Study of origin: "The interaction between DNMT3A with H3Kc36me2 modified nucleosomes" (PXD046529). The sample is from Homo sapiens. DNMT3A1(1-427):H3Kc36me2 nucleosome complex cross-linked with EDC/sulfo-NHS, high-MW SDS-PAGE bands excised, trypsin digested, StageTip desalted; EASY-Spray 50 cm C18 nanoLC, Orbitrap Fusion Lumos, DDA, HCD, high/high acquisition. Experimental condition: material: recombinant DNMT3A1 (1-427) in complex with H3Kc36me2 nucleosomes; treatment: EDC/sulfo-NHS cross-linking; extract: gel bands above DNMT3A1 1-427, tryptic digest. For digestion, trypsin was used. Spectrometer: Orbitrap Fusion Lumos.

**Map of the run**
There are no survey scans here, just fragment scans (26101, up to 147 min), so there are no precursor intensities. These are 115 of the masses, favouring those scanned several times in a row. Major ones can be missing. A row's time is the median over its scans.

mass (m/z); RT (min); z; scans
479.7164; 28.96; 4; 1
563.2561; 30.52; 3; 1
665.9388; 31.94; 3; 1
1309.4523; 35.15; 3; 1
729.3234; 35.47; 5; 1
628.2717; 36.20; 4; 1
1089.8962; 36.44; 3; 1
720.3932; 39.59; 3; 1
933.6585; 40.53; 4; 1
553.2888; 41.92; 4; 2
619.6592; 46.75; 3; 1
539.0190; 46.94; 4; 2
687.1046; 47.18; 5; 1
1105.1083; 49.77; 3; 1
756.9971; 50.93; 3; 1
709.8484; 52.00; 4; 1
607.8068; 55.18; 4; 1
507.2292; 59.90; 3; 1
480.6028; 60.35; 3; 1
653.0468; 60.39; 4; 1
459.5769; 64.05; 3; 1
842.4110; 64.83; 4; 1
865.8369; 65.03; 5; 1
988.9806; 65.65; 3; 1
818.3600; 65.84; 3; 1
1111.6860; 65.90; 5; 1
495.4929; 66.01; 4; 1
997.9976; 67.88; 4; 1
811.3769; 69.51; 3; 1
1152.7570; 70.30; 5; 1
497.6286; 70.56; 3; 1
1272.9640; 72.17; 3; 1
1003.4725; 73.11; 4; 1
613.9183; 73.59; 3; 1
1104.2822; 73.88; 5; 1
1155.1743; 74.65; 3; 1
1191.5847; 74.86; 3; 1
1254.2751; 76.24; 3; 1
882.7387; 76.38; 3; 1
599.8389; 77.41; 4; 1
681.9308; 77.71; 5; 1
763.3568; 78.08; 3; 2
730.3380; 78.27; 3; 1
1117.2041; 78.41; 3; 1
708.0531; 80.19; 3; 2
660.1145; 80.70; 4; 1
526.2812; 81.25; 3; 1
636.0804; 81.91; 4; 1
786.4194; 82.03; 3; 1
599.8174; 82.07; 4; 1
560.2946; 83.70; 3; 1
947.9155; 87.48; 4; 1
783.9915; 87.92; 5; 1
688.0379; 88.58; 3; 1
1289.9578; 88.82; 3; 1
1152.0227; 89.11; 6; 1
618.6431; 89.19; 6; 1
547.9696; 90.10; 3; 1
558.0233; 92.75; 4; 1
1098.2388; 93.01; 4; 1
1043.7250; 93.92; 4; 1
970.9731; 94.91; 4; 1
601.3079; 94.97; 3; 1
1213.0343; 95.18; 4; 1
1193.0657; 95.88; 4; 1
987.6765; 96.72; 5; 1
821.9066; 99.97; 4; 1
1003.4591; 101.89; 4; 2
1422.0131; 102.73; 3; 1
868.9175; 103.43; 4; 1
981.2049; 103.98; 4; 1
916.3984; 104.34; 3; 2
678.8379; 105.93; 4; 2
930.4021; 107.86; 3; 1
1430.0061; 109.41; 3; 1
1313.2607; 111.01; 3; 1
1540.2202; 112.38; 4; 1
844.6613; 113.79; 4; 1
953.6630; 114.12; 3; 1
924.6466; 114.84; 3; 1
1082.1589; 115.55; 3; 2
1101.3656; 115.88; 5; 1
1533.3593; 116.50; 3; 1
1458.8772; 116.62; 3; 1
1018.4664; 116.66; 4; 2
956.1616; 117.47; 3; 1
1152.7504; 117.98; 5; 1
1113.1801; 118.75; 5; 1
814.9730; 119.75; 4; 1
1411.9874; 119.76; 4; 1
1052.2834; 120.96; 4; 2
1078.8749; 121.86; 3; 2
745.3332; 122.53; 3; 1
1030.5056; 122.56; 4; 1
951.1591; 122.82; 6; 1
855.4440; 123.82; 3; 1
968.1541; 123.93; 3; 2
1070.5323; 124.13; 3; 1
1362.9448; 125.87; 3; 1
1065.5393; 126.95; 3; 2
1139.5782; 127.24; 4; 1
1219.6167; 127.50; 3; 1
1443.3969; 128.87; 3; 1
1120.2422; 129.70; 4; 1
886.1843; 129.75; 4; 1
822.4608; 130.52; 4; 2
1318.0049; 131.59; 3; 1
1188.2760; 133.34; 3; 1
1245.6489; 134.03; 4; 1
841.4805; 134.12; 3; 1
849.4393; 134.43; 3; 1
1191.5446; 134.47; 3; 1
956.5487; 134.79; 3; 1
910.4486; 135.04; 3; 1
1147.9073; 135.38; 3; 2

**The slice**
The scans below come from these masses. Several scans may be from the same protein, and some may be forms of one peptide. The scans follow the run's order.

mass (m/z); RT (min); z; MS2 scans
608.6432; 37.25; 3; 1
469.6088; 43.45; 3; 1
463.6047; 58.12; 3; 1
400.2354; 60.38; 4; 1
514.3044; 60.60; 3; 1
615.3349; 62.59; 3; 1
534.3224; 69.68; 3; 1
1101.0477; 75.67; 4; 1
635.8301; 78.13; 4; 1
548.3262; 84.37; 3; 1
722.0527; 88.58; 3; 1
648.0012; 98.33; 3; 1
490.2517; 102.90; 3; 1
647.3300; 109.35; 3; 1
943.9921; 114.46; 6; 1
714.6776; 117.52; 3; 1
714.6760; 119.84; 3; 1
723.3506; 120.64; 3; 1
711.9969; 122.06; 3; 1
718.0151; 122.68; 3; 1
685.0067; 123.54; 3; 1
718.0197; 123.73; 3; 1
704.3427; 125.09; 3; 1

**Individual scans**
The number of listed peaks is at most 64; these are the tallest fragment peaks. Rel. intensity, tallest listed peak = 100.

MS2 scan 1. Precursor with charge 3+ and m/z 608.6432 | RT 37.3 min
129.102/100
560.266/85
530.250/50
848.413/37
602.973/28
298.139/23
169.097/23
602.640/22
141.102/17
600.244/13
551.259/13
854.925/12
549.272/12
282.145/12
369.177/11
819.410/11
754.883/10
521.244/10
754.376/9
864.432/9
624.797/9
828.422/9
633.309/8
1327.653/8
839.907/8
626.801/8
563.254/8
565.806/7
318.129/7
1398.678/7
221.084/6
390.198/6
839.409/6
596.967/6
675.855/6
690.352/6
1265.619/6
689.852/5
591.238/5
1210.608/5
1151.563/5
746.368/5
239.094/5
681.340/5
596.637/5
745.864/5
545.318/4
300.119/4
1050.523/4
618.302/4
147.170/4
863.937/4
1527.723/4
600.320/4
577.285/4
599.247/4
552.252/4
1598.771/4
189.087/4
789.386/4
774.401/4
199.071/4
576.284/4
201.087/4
Assigned peaks: -
Candidate: not identified

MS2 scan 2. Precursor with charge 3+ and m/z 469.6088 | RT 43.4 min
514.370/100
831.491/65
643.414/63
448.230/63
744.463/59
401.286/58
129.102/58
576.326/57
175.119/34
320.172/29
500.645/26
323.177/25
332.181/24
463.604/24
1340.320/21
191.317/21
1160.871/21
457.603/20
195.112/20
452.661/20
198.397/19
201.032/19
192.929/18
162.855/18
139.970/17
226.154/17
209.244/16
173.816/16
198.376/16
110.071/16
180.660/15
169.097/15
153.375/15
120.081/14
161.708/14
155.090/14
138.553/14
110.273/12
Assigned peaks:
ion	m/z
y1 +R	175.119
y3 +LI	401.286
y4 +L	514.370
y5 +E	643.414
y6 +T	744.463
y7 +S	831.491
b2 +RY	320.172
b3 +Q	448.230
b4 +K	576.326
b5++ +S	332.181
b5-H2O++	323.177
precursor-H2O+++	463.604
Candidate: RYQKSTELLIR (99%)
Source protein: Histone H3.3 (H3-3A, P84243) (or a close relative)

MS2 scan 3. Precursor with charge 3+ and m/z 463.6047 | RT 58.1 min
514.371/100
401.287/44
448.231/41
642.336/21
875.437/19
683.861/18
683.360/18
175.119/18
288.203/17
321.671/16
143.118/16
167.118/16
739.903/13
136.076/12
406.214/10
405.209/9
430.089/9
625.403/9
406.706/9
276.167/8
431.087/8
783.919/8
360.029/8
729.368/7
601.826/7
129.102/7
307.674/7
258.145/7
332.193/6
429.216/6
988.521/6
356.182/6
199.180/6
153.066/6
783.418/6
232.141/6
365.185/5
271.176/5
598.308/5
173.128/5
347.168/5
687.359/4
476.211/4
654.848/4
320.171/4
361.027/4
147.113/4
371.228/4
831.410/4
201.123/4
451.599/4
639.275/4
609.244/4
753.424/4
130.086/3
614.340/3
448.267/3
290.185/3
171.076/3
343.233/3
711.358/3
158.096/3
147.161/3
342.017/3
Assigned peaks:
ion	m/z
y1 +R	175.119
y2 +I	288.203
y3 +L	401.287
y4 +L	514.371
y5 +E(-18.01)	625.403
b2 +RY	320.171
b3 +Q	448.231
b7	875.437
b8 +L	988.521
y2-NH3	271.176
b7-H2O++	429.216
immonium Y	136.076
Candidate: RYQKSTE(-18.01)LLIR (40%) or RYQKS(-18.01)TELLIR (25%) or RYQKST(-18.01)ELLIR (20%)
The fragments leave the site open.
Source protein: Histone H3.3 (H3-3A, P84243) (or a close relative)

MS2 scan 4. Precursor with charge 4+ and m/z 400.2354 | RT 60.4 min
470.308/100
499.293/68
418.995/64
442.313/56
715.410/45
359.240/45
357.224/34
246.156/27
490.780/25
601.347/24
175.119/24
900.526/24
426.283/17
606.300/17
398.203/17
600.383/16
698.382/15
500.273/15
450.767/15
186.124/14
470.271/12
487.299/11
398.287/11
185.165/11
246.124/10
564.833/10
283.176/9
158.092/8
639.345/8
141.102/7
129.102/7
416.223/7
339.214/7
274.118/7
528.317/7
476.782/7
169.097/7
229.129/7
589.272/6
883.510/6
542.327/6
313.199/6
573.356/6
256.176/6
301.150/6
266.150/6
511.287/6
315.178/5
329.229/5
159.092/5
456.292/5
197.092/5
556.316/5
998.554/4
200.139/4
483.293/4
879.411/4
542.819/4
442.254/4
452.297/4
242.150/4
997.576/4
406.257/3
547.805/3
Assigned peaks:
ion	m/z
y1 +R	175.119
y2 +A	246.156
y3 +L	359.240
y4 +Q	487.299
y5 +I	600.383
y6 +D	715.410
y7 +K(+57.02)	900.526
y7++	450.767
y8 +P	997.576
y8++	499.293
b2 +RV	256.176
b3 +T	357.224
b4 +I	470.308
b5 +M	601.347
b7 +PK(+57.02)	883.510
b8 +D	998.554
b9++ +I	556.316
y1-NH3	158.092
y2-NH3	229.129
y4-NH3	470.271
y6-NH3	698.382
b3-H2O	339.214
b4-H2O	452.297
b9-NH3++	547.805
a3	329.229
a4	442.313
a5	573.356
int. IQ	242.150
int. PK(+57.02)	283.176
int. K(+57.02)D	301.150
int. PK(+57.02)D	398.203
int. PK(+57.02)DI	511.287
int. PK(+57.02)DIQ	639.345
Candidate: RVTIMPK(+57.02)DIQLAR (90%)
Source protein: Histone H3.3 (H3-3A, P84243) (or a close relative)

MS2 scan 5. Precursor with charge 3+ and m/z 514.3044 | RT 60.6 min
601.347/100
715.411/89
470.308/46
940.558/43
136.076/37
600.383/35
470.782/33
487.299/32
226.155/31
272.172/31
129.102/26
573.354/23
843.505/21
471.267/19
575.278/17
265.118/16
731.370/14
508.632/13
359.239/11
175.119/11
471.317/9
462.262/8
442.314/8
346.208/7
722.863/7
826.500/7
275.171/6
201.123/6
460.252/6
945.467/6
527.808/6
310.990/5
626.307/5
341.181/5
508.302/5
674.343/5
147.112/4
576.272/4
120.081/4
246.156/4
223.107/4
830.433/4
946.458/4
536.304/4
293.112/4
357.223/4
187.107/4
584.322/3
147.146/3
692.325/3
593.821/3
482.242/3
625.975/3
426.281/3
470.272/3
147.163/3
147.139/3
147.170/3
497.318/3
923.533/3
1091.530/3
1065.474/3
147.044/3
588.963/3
Compared with scan 4, this peptide measures about 57.02 Da lighter. Recurring here: scan 4's b4, b5, y1, y2, y3, y4, y5 and y6. Moved by the same mass, divided by the ion's charge: that scan's b7 to 826.500, b9++ to 527.808, y7 to 843.505, y8 to 940.558, y8++ to 470.782.
Assigned peaks:
ion	m/z
y1 +R	175.119
y2 +A	246.156
y3 +L	359.239
y4 +Q	487.299
y5 +I	600.383
y6 +D	715.411
y7 +K	843.505
y8 +P	940.558
y8++	470.782
y9++ +M	536.304
b3 +RVT	357.223
b4 +I	470.308
b5 +M	601.347
b7 +PK	826.500
b8++ +D	471.267
b9++ +I	527.808
y4-NH3	470.272
y8-NH3	923.533
b2-NH3++	120.081
b5-NH3	584.322
b8-H2O++	462.262
a4	442.314
a5	573.354
precursor-H2O+++	508.302
precursor-NH3+++	508.632
int. VT	201.123
int. PK	226.155
int. PKD	341.181
Candidate: RVTIMPKDIQLAR (99%)
Source protein: Histone H3.3 (H3-3A, P84243) (or a close relative)

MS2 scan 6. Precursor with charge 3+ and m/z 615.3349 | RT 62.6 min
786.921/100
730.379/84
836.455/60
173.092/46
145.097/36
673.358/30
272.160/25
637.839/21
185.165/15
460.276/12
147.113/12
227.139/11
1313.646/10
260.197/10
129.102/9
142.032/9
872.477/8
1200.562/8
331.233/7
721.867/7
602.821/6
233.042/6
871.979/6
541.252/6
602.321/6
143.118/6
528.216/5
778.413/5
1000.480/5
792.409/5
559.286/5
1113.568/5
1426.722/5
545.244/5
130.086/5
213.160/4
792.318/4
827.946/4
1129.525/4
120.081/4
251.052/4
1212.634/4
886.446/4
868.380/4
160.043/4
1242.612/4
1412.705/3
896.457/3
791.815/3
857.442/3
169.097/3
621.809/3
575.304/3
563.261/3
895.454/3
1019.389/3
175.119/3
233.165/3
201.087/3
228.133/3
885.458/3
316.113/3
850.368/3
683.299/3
Assigned peaks:
ion	m/z
y1 +K	147.113
y2 +L	260.197
y3 +A	331.233
y4 +E	460.276
y5 +D	575.304
y11++	602.321
y12++ +A	637.839
y13++ +A	673.358
y14++ +N	730.379
y15++ +I	786.921
y16++ +V	836.455
y17++ +A	871.979
b2 +TA	173.092
b3 +V	272.160
y1-H2O	129.102
y1-NH3	130.086
y8-NH3	886.446
y14-NH3++	721.867
y15-NH3++	778.413
y16-NH3++	827.946
a2	145.097
int. VI-CO	185.165
int. EA	201.087
int. VI	213.160
int. IN	228.133
int. DEA	316.113
y11++ M+1	602.821
y17++ M+1	872.477
Candidate: TAVINAASGRQTVDEALK (99%)
Source protein: Maltose/maltodextrin-binding periplasmic protein (malE, P0AEX9, Escherichia coli)

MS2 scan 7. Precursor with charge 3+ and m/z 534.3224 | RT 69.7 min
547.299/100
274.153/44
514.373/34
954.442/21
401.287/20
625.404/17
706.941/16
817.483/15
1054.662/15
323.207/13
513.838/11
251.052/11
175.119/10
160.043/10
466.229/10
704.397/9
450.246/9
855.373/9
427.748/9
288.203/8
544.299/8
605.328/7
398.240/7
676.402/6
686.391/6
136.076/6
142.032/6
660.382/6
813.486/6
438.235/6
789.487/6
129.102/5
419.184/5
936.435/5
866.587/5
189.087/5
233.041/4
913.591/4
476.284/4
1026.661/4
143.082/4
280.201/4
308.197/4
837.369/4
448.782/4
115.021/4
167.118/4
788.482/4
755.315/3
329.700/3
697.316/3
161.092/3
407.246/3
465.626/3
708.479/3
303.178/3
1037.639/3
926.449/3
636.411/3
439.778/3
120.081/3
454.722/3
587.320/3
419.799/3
Assigned peaks:
ion	m/z
y1 +R	175.119
y2 +Q	303.178
y3 +F	450.246
y4 +P	547.299
y4++	274.153
y5 +L	660.382
y6 +K	788.482
y11++	706.941
b2 +ST	189.087
b5 +ELL	544.299
b7 +IR	813.486
b7++	407.246
b9 +KL	1054.662
b7-H2O++	398.240
b9-NH3	1037.639
a2	161.092
a9	1026.661
immonium F	120.081
Candidate: STELLIRKLPFQR (99%)
Source protein: Histone H3.3 (H3-3A, P84243) (or a close relative)

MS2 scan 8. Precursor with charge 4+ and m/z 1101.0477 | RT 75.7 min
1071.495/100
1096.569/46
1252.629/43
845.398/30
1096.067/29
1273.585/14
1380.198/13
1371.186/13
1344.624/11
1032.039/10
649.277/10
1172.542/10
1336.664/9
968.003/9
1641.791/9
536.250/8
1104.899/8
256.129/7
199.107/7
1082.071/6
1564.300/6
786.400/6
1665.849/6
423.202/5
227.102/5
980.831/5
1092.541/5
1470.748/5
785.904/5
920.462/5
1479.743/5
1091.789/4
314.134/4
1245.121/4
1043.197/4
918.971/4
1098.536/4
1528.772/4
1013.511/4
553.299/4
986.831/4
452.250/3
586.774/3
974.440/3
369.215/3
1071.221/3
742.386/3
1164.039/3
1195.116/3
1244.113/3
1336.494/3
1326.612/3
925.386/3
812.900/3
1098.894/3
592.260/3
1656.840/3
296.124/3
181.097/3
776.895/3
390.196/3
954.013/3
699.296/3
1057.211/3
Assigned peaks: -
Candidate: no reliable match

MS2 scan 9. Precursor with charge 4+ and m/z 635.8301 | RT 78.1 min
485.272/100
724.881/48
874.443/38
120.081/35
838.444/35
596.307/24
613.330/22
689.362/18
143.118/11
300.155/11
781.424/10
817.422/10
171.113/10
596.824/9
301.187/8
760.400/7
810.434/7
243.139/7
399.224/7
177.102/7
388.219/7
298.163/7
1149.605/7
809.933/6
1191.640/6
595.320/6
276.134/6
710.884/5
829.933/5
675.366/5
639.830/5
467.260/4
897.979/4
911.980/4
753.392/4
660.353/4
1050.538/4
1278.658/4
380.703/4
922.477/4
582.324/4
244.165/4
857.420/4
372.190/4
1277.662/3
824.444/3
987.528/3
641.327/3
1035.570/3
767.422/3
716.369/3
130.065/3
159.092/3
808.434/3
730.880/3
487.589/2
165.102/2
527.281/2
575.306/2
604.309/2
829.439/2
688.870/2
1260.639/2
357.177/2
Assigned peaks: -
Candidate: not identified

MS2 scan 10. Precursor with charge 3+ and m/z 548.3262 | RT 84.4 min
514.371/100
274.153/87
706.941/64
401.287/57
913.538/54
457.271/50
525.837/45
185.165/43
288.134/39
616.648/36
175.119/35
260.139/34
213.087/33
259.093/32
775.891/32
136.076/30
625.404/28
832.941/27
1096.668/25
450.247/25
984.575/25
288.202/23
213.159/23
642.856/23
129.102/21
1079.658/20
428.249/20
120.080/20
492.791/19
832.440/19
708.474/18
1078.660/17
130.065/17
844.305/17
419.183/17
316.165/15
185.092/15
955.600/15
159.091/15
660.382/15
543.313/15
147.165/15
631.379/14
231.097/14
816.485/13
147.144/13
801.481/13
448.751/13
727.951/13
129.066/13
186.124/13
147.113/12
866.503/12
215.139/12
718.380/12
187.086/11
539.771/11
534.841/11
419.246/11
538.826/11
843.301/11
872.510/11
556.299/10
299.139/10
Compared with scan 7, this peptide measures about 42.01 Da heavier. Recurring here: scan 7's y1, y3, y4++, y5 and y11++. Shifted by that mass, divided by the ion's charge: that scan's b2 to 231.097, b7++ to 428.249, b9 to 1096.668.
Assigned peaks:
ion	m/z
y1 +R	175.119
y3 +FQ	450.247
y4++ +P	274.153
y5 +L	660.382
y11++	706.941
b2 +(+42.01)-ST	231.097
b7++	428.249
b9 +KL	1096.668
b2-H2O	213.087
b7-H2O++	419.246
b9-H2O	1078.660
immonium F	120.080
b9-H2O M+1	1079.658
Candidate: (+42.01)-STELLIRKLPFQR (85%)
Source protein: Histone H3.3 (H3-3A, P84243) (or a close relative)

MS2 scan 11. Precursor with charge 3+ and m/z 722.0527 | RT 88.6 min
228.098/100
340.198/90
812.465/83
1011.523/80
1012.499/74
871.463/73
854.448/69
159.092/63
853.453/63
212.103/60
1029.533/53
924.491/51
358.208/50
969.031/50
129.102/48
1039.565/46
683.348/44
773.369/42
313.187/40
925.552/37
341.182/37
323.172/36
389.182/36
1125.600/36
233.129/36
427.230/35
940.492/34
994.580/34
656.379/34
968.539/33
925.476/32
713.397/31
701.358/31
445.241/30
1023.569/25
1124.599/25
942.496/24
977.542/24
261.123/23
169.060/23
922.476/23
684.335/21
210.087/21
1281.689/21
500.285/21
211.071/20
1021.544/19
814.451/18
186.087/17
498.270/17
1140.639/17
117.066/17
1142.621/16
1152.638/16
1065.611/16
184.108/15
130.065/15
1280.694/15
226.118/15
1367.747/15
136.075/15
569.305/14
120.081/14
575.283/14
Assigned peaks: -
Candidate: unknown

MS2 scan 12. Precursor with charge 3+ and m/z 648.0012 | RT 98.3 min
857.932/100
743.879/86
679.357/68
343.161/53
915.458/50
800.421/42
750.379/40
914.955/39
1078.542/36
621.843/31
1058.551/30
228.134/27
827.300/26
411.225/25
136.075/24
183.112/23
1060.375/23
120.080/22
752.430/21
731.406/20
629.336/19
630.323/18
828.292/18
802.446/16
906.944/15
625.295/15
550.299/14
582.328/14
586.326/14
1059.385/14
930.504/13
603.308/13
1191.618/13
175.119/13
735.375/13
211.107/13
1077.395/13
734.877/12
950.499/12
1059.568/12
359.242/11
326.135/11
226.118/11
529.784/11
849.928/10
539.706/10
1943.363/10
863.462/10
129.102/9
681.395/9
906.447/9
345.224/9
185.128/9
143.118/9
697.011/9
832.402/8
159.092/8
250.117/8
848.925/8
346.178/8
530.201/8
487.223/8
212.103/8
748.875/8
Assigned peaks:
ion	m/z
y1 +R	175.119
y3 +LA	359.242
y5 +ED	603.308
y6 +K	731.406
y7 +A	802.446
y8 +Q	930.504
y9 +Q	1058.551
y9++	529.784
y10++ +L	586.326
y11++ +A	621.843
y12++ +D	679.357
y13++ +E	743.879
y14++ +L	800.421
y15++ +D	857.932
y16++ +N	914.955
b2 +LN	228.134
b3 +D	343.161
b13++	734.877
b15++ +DL	848.925
y13-NH3++	735.375
y16-NH3++	906.447
b2-NH3	211.107
b3-NH3	326.135
int. AL	185.128
y16-NH3++ M+1	906.944
y16++ M+1	915.458
Candidate: LNDLEDALQQAKEDLAR (99%)
Source protein: Keratin, type II cytoskeletal 1 (KRT1, P04264) (or a close relative), a common contaminant

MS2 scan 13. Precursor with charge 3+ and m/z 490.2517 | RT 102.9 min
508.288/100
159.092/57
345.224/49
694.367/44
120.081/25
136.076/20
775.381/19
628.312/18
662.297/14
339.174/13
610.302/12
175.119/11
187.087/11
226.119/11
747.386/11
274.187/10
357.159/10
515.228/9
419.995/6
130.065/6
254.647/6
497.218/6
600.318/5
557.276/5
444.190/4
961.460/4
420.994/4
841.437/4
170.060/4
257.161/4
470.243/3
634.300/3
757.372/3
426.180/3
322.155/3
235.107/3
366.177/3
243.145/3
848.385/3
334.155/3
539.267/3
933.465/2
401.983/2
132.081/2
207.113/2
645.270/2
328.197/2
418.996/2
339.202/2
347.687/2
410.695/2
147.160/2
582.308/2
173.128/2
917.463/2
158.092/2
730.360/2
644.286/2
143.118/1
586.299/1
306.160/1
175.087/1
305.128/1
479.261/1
Assigned peaks:
ion	m/z
y1 +R	175.119
y2 +V	274.187
y3 +A	345.224
y4 +Y	508.288
y4++	254.647
y5 +W	694.367
y5++	347.687
y6 +F	841.437
b3 +IPQ	339.202
b4 +M	470.243
b5 +S	557.276
b6 +A	628.312
b7 +F	775.381
b8 +W	961.460
y1-NH3	158.092
y2-NH3	257.161
y3-NH3	328.197
y5-NH3++	339.174
b5-H2O	539.267
b6-H2O	610.302
b7-H2O	757.372
a6	600.318
a7	747.386
a8	933.465
int. YA-CO	207.113
int. PQ	226.119
int. YA	235.107
int. FW-CO	306.160
int. FW	334.155
int. PQM	357.159
int. PQMS	444.190
int. FWY	497.218
int. PQMSA	515.228
int. PQMSAF	662.297
immonium F	120.081
immonium Y	136.076
immonium W	159.092
Candidate: IPQMSAFWYAVR (99%)
Source protein: Maltose/maltodextrin-binding periplasmic protein (malE, P0AEX9, Escherichia coli)

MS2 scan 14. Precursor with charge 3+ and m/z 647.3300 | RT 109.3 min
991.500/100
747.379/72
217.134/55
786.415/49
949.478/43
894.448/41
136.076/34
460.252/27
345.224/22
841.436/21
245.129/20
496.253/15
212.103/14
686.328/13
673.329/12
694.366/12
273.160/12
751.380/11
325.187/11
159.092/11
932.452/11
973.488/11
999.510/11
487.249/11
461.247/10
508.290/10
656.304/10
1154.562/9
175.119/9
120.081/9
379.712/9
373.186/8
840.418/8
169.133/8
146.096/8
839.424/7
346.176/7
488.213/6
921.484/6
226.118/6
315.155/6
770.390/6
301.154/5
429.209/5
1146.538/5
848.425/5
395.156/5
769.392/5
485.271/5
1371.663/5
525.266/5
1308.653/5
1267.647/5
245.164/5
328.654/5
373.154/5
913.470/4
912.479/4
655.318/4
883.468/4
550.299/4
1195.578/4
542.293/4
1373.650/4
Relative to scan 13, this peptide measures about 471.23 Da heavier. Shared peaks include that scan's y1, y3, y4, y5 and y6.
Assigned peaks:
ion	m/z
y1 +R	175.119
y3 +AV	345.224
y4 +Y	508.290
y5 +W	694.366
y6 +F	841.436
y7 +A	912.479
y8 +S	999.510
y9 +M(+15.99)	1146.538
y11 +PQ	1371.663
y11++	686.328
y14++ +PNI	848.425
b2 +IM	245.129
y14-H2O++	839.424
a2	217.134
int. PNI	325.187
int. PQM(+15.99)	373.154
int. PNIPQ	550.299
immonium F	120.081
immonium Y	136.076
immonium W	159.092
Candidate: IMPNIPQM(+15.99)SAFWYAVR (90%)
Source protein: Maltose/maltodextrin-binding periplasmic protein (malE, P0AEX9, Escherichia coli)

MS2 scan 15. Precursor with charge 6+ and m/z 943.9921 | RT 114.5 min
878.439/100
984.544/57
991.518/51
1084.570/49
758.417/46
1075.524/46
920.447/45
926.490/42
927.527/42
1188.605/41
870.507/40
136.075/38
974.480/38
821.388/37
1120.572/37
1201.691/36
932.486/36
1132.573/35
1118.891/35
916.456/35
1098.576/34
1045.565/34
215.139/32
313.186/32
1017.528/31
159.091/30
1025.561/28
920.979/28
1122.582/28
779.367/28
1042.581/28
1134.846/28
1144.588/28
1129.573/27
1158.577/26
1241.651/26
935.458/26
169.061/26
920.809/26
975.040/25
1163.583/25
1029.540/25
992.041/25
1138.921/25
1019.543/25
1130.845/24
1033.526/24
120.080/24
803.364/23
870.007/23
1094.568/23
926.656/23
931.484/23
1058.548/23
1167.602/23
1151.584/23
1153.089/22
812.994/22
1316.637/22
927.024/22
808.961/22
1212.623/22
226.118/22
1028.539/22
Assigned peaks: -
Candidate: no peptide assigned

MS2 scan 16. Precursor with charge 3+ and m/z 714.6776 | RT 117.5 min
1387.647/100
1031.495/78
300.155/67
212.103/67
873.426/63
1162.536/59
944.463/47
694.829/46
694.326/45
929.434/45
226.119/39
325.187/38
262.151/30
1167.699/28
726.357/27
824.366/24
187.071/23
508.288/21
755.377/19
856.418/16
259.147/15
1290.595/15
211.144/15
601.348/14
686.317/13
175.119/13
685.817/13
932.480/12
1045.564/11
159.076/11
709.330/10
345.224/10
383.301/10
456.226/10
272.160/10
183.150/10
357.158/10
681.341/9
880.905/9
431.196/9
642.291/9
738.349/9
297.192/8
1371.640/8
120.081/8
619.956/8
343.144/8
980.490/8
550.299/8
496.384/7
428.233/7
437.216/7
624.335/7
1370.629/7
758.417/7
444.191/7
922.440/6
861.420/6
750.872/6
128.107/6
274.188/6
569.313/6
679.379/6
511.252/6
Against scan 13, this peptide measures about 673.28 Da heavier. Shared peaks include scan 13's y1, y2, y3 and y4.
Assigned peaks:
ion	m/z
y1 +R	175.119
y2 +V	274.188
y3 +A	345.224
y4 +Y	508.288
y5 +W(+31.99)	726.357
y6 +F	873.426
y6++	437.216
y7 +A	944.463
y8 +S	1031.495
y9 +M	1162.536
y10 +Q	1290.595
y11 +P	1387.647
y11++	694.326
y12++ +I	750.872
y14++ +PN	856.418
b2 +GE	187.071
b3 +I	300.155
b4 +M	431.196
b6 +PN	642.291
b7 +I	755.377
b9 +PQ	980.490
y5-NH3	709.330
y11-NH3	1370.629
y11-NH3++	685.817
b7-NH3	738.349
a2	159.076
a3	272.160
int. IP-CO	183.150
int. IP	211.144
int. PN	212.103
int. PQ	226.119
int. PNI	325.187
int. MPN	343.144
int. PQM	357.158
int. PQMS	444.191
int. IMPN	456.226
int. PNIPQ	550.299
int. PNIPQM	681.341
immonium F	120.081
y11-NH3++ M+1	686.317
y11++ M+1	694.829
y11-NH3 M+1	1371.640
Candidate: GEIMPNIPQMSAFW(+31.99)YAVR (90%)
Source protein: Maltose/maltodextrin-binding periplasmic protein (malE, P0AEX9, Escherichia coli)

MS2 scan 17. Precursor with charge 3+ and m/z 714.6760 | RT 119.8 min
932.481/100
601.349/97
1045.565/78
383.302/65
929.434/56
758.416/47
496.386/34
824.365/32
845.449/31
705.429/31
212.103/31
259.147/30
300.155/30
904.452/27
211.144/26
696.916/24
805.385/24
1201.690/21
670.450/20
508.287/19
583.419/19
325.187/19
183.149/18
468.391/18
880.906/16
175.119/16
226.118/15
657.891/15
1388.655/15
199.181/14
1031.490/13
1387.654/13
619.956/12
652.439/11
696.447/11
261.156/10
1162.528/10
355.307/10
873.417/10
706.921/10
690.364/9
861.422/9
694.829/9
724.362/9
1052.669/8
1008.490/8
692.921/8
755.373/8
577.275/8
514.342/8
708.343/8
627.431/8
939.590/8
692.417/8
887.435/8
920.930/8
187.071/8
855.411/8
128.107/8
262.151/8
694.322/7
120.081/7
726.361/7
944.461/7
Assigned peaks:
ion	m/z
y1 +R	175.119
y4 +YAV	508.287
y5 +W(+31.99)	726.361
y6 +F	873.417
y7 +A	944.461
y8 +S	1031.490
y9 +M	1162.528
y11 +PQ	1387.654
y11++	694.322
b2 +GE	187.071
b3 +I	300.155
b7	755.373
immonium F	120.081
y11++ M+1	694.829
y11 M+1	1388.655
Candidate: GEIMPNIPQMSAFW(+31.99)YAVR (40%)
Source protein: Maltose/maltodextrin-binding periplasmic protein (malE, P0AEX9, Escherichia coli), if the peptide is right

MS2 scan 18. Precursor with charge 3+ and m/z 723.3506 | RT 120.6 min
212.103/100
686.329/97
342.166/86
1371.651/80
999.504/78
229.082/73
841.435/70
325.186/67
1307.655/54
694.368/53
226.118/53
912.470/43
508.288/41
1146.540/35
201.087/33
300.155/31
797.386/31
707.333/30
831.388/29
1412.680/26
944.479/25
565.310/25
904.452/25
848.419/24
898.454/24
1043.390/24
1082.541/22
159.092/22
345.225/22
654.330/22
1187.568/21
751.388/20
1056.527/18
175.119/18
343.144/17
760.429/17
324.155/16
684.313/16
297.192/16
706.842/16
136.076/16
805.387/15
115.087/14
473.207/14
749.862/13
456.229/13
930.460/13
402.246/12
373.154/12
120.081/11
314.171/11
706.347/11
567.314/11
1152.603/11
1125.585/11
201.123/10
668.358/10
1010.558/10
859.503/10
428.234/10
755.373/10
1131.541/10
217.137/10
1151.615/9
Against scan 14, the neutral mass is about 228.06 Da heavier. Recurring here: that scan's y5, y6, y7, y8, y9, y11, y11++ and y14++.
Assigned peaks:
ion	m/z
y1 +R	175.119
y3 +AV	345.225
y4 +Y	508.288
y5 +W	694.368
y6 +F	841.435
y7 +A	912.470
y8 +S	999.504
y9 +M(+15.99)	1146.540
y11 +PQ	1371.651
y11++	686.329
y14++ +PNI	848.419
b2 +(+42.01)-GE	229.082
b3 +I	342.166
b4 +M	473.207
b7 +PNI	797.386
y9-CH4SO	1082.541
y11-CH4SO	1307.655
y11-CH4SO++	654.330
b3-H2O	324.155
a2	201.087
a3	314.171
int. PN	212.103
int. PQ	226.118
int. PNI	325.186
int. MPN	343.144
int. PQM(+15.99)	373.154
int. IMPN	456.229
immonium F	120.081
immonium Y	136.076
immonium W	159.092
Candidate: (+42.01)-GEIMPNIPQM(+15.99)SAFWYAVR (80%)
Source protein: Maltose/maltodextrin-binding periplasmic protein (malE, P0AEX9, Escherichia coli), if the peptide is right

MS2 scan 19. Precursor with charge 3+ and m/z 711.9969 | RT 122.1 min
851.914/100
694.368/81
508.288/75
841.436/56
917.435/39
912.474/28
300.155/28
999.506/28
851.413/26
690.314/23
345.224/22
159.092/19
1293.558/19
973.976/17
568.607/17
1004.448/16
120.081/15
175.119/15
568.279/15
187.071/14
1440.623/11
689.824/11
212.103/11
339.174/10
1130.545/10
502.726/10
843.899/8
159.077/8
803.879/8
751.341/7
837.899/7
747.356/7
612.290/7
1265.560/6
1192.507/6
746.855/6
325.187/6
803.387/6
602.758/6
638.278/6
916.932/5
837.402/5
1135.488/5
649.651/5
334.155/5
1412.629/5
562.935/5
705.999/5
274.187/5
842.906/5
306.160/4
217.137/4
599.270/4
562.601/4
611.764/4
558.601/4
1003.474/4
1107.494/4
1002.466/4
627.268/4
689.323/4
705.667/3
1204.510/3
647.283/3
Assigned peaks: -
Candidate: no reliable match

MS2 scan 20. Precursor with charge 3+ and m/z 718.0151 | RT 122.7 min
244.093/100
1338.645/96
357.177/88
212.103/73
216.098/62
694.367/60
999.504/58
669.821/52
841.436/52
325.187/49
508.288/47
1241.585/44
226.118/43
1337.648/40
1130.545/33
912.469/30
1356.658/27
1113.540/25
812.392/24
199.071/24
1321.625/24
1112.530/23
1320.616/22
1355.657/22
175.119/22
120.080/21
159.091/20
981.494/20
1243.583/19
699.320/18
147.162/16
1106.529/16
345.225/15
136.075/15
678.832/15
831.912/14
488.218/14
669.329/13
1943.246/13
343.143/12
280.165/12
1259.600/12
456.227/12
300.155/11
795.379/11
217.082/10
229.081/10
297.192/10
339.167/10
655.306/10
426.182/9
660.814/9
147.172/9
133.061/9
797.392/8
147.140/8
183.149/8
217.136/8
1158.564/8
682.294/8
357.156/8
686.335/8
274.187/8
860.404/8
Assigned peaks: -
Candidate: no reliable match

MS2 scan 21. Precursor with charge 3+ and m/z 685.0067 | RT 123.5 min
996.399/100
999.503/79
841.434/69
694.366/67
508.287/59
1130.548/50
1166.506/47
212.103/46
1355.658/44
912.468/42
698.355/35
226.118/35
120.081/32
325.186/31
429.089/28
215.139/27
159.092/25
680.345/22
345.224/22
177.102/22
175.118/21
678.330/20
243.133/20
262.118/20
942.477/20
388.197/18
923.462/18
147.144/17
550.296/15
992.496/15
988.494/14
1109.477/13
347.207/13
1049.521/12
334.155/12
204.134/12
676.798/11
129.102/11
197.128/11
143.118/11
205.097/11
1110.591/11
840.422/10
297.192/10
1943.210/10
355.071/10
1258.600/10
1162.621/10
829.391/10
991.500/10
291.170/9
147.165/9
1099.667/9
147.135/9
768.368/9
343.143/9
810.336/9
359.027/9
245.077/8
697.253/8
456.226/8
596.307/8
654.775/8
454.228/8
Compared with scan 13, the neutral mass is about 584.26 Da heavier. Shared peaks include scan 13's y1, y3, y4, y5 and y6. Moved by the same mass: scan 13's b3 to 923.462 (b8 here).
Assigned peaks:
ion	m/z
y1 +R	175.118
y3 +AV	345.224
y4 +Y	508.287
y5 +W	694.366
y6 +F	841.434
y7 +A	912.468
y8 +S	999.503
y9 +M	1130.548
y10 +Q	1258.600
y11 +P	1355.658
y11++	678.330
y14++ +PNI	840.422
b2 +EI	243.133
b6	698.355
b8 +PQ	923.462
b6-H2O	680.345
a2	215.139
int. PN	212.103
int. PQ	226.118
int. PNI	325.186
int. FW	334.155
int. MPN	343.143
int. IMPN	456.226
int. PNIPQ	550.296
immonium F	120.081
immonium W	159.092
Candidate: EIMPNIPQMSAFWYAVR (99%)
Source protein: Maltose/maltodextrin-binding periplasmic protein (malE, P0AEX9, Escherichia coli)

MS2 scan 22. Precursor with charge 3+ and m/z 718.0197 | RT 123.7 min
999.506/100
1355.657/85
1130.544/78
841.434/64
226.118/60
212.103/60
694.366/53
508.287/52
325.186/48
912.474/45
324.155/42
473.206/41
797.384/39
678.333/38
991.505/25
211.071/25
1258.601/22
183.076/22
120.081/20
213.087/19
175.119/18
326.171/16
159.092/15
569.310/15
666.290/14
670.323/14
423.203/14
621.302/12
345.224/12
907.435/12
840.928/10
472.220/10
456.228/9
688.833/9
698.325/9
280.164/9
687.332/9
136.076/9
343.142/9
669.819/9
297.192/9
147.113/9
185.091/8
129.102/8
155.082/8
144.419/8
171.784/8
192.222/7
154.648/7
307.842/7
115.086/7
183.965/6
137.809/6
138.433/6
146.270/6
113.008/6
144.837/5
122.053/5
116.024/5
Relative to scan 14, this peptide measures about 212.07 Da heavier. Recurring here: that scan's y1, y3, y4, y5, y6, y7 and y8.
Assigned peaks:
ion	m/z
y1 +R	175.119
y3 +AV	345.224
y4 +Y	508.287
y5 +W	694.366
y6 +F	841.434
y7 +A	912.474
y8 +S	999.506
y9 +M	1130.544
y10 +Q	1258.601
y11 +P	1355.657
y11++	678.333
b2 +(+26.02)-GE	213.087
b3 +I	326.171
b4 +M(+15.99)	473.206
b7 +PNI	797.384
y11-NH3++	669.819
b6-H2O	666.290
a2	185.091
int. PN	212.103
int. PQ	226.118
int. PNI	325.186
int. IM(+15.99)PN	472.220
immonium F	120.081
immonium Y	136.076
immonium W	159.092
y11-NH3++ M+1	670.323
Candidate: (+26.02)-GEIM(+15.99)PNIPQMSAFWYAVR (85%)
Source protein: Maltose/maltodextrin-binding periplasmic protein (malE, P0AEX9, Escherichia coli)

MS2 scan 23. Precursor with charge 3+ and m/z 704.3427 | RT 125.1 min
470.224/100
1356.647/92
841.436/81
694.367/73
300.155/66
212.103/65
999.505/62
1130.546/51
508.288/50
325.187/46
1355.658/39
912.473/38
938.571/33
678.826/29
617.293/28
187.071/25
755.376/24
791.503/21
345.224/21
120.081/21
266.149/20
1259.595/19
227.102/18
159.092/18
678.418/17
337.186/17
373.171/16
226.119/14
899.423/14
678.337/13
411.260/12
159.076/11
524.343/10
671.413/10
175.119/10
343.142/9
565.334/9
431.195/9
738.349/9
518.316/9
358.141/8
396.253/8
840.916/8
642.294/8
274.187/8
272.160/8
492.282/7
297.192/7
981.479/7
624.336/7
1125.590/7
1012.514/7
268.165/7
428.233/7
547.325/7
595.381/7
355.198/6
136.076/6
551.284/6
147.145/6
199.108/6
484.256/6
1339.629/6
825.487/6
Compared with scan 16, the neutral mass is about 31.00 Da lighter. The peaks in common include that scan's b3, b4, b6, b7, y1, y2, y3 and y4. Shifted by that mass, divided by the ion's charge: scan 16's y10 to 1259.595, y11 to 1356.647, y11++ to 678.826, y14++ to 840.916.
Assigned peaks:
ion	m/z
y1 +R	175.119
y2 +V	274.187
y3 +A	345.224
y4 +Y	508.288
y5 +W	694.367
y6 +F	841.436
y7 +A	912.473
y8 +S	999.505
y9 +M	1130.546
y10 +Q(+0.98)	1259.595
y11 +P	1356.647
y11++	678.826
y14++ +PNI	840.916
b2 +GE	187.071
b3 +I	300.155
b4 +M	431.195
b6 +PN	642.294
b7 +I	755.376
b9 +PQ(+0.98)	981.479
b7-NH3	738.349
a2	159.076
a3	272.160
int. PQ(+0.98)-CO	199.108
int. PN	212.103
int. PQ(+0.98)	227.102
int. PNI	325.187
int. MPN	343.142
int. PQ(+0.98)M	358.141
int. PNIPQ(+0.98)	551.284
immonium F	120.081
immonium Y	136.076
immonium W	159.092
Candidate: GEIMPNIPQ(+0.98)MSAFWYAVR (98%)
Source protein: Maltose/maltodextrin-binding periplasmic protein (malE, P0AEX9, Escherichia coli)

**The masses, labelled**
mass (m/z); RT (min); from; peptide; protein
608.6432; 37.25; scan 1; unknown; -
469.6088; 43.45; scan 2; RYQKSTELLIR; H3-3A (or a close relative)
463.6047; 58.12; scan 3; RYQKSTE(-18.01)LLIR (site uncertain); H3-3A (or a close relative)
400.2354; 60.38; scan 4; RVTIMPK(+57.02)DIQLAR; H3-3A (or a close relative)
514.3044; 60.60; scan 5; RVTIMPKDIQLAR; H3-3A (or a close relative)
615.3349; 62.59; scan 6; TAVINAASGRQTVDEALK; malE
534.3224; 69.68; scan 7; STELLIRKLPFQR; H3-3A (or a close relative)
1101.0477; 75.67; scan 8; unknown; -
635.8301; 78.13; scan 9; unknown; -
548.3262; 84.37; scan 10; (+42.01)-STELLIRKLPFQR; H3-3A (or a close relative)
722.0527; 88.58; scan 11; unknown; -
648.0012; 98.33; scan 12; LNDLEDALQQAKEDLAR; KRT1 (or a close relative), a contaminant
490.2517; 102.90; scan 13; IPQMSAFWYAVR; malE
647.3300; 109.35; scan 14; IMPNIPQM(+15.99)SAFWYAVR; malE
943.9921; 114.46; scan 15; unknown; -
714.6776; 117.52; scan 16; GEIMPNIPQMSAFW(+31.99)YAVR; malE
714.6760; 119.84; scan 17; GEIMPNIPQMSAFW(+31.99)YAVR (only a guess); malE, if the peptide is right
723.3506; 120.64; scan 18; (+42.01)-GEIMPNIPQM(+15.99)SAFWYAVR (uncertain); malE, if the peptide is right
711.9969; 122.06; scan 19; unknown; -
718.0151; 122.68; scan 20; unknown; -
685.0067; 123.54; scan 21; EIMPNIPQMSAFWYAVR; malE
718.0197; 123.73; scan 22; (+26.02)-GEIM(+15.99)PNIPQMSAFWYAVR; malE
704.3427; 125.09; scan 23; GEIMPNIPQ(+0.98)MSAFWYAVR; malE

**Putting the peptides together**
- Scans 2, 3, 4, 5, 7 and 10: 3 peptides of Histone H3.3 (H3-3A, P84243). These scans cover residues 54-70 and 117-129 of its 136 residues. Each could also come from a close relative.
- Scans 6, 13, 14, 16, 21, 22 and 23: 5 peptides of Maltose/maltodextrin-binding periplasmic protein (malE, P0AEX9, Escherichia coli). These scans cover residues 353-388 of its 396 residues. Scans 17 and 18 may belong here too.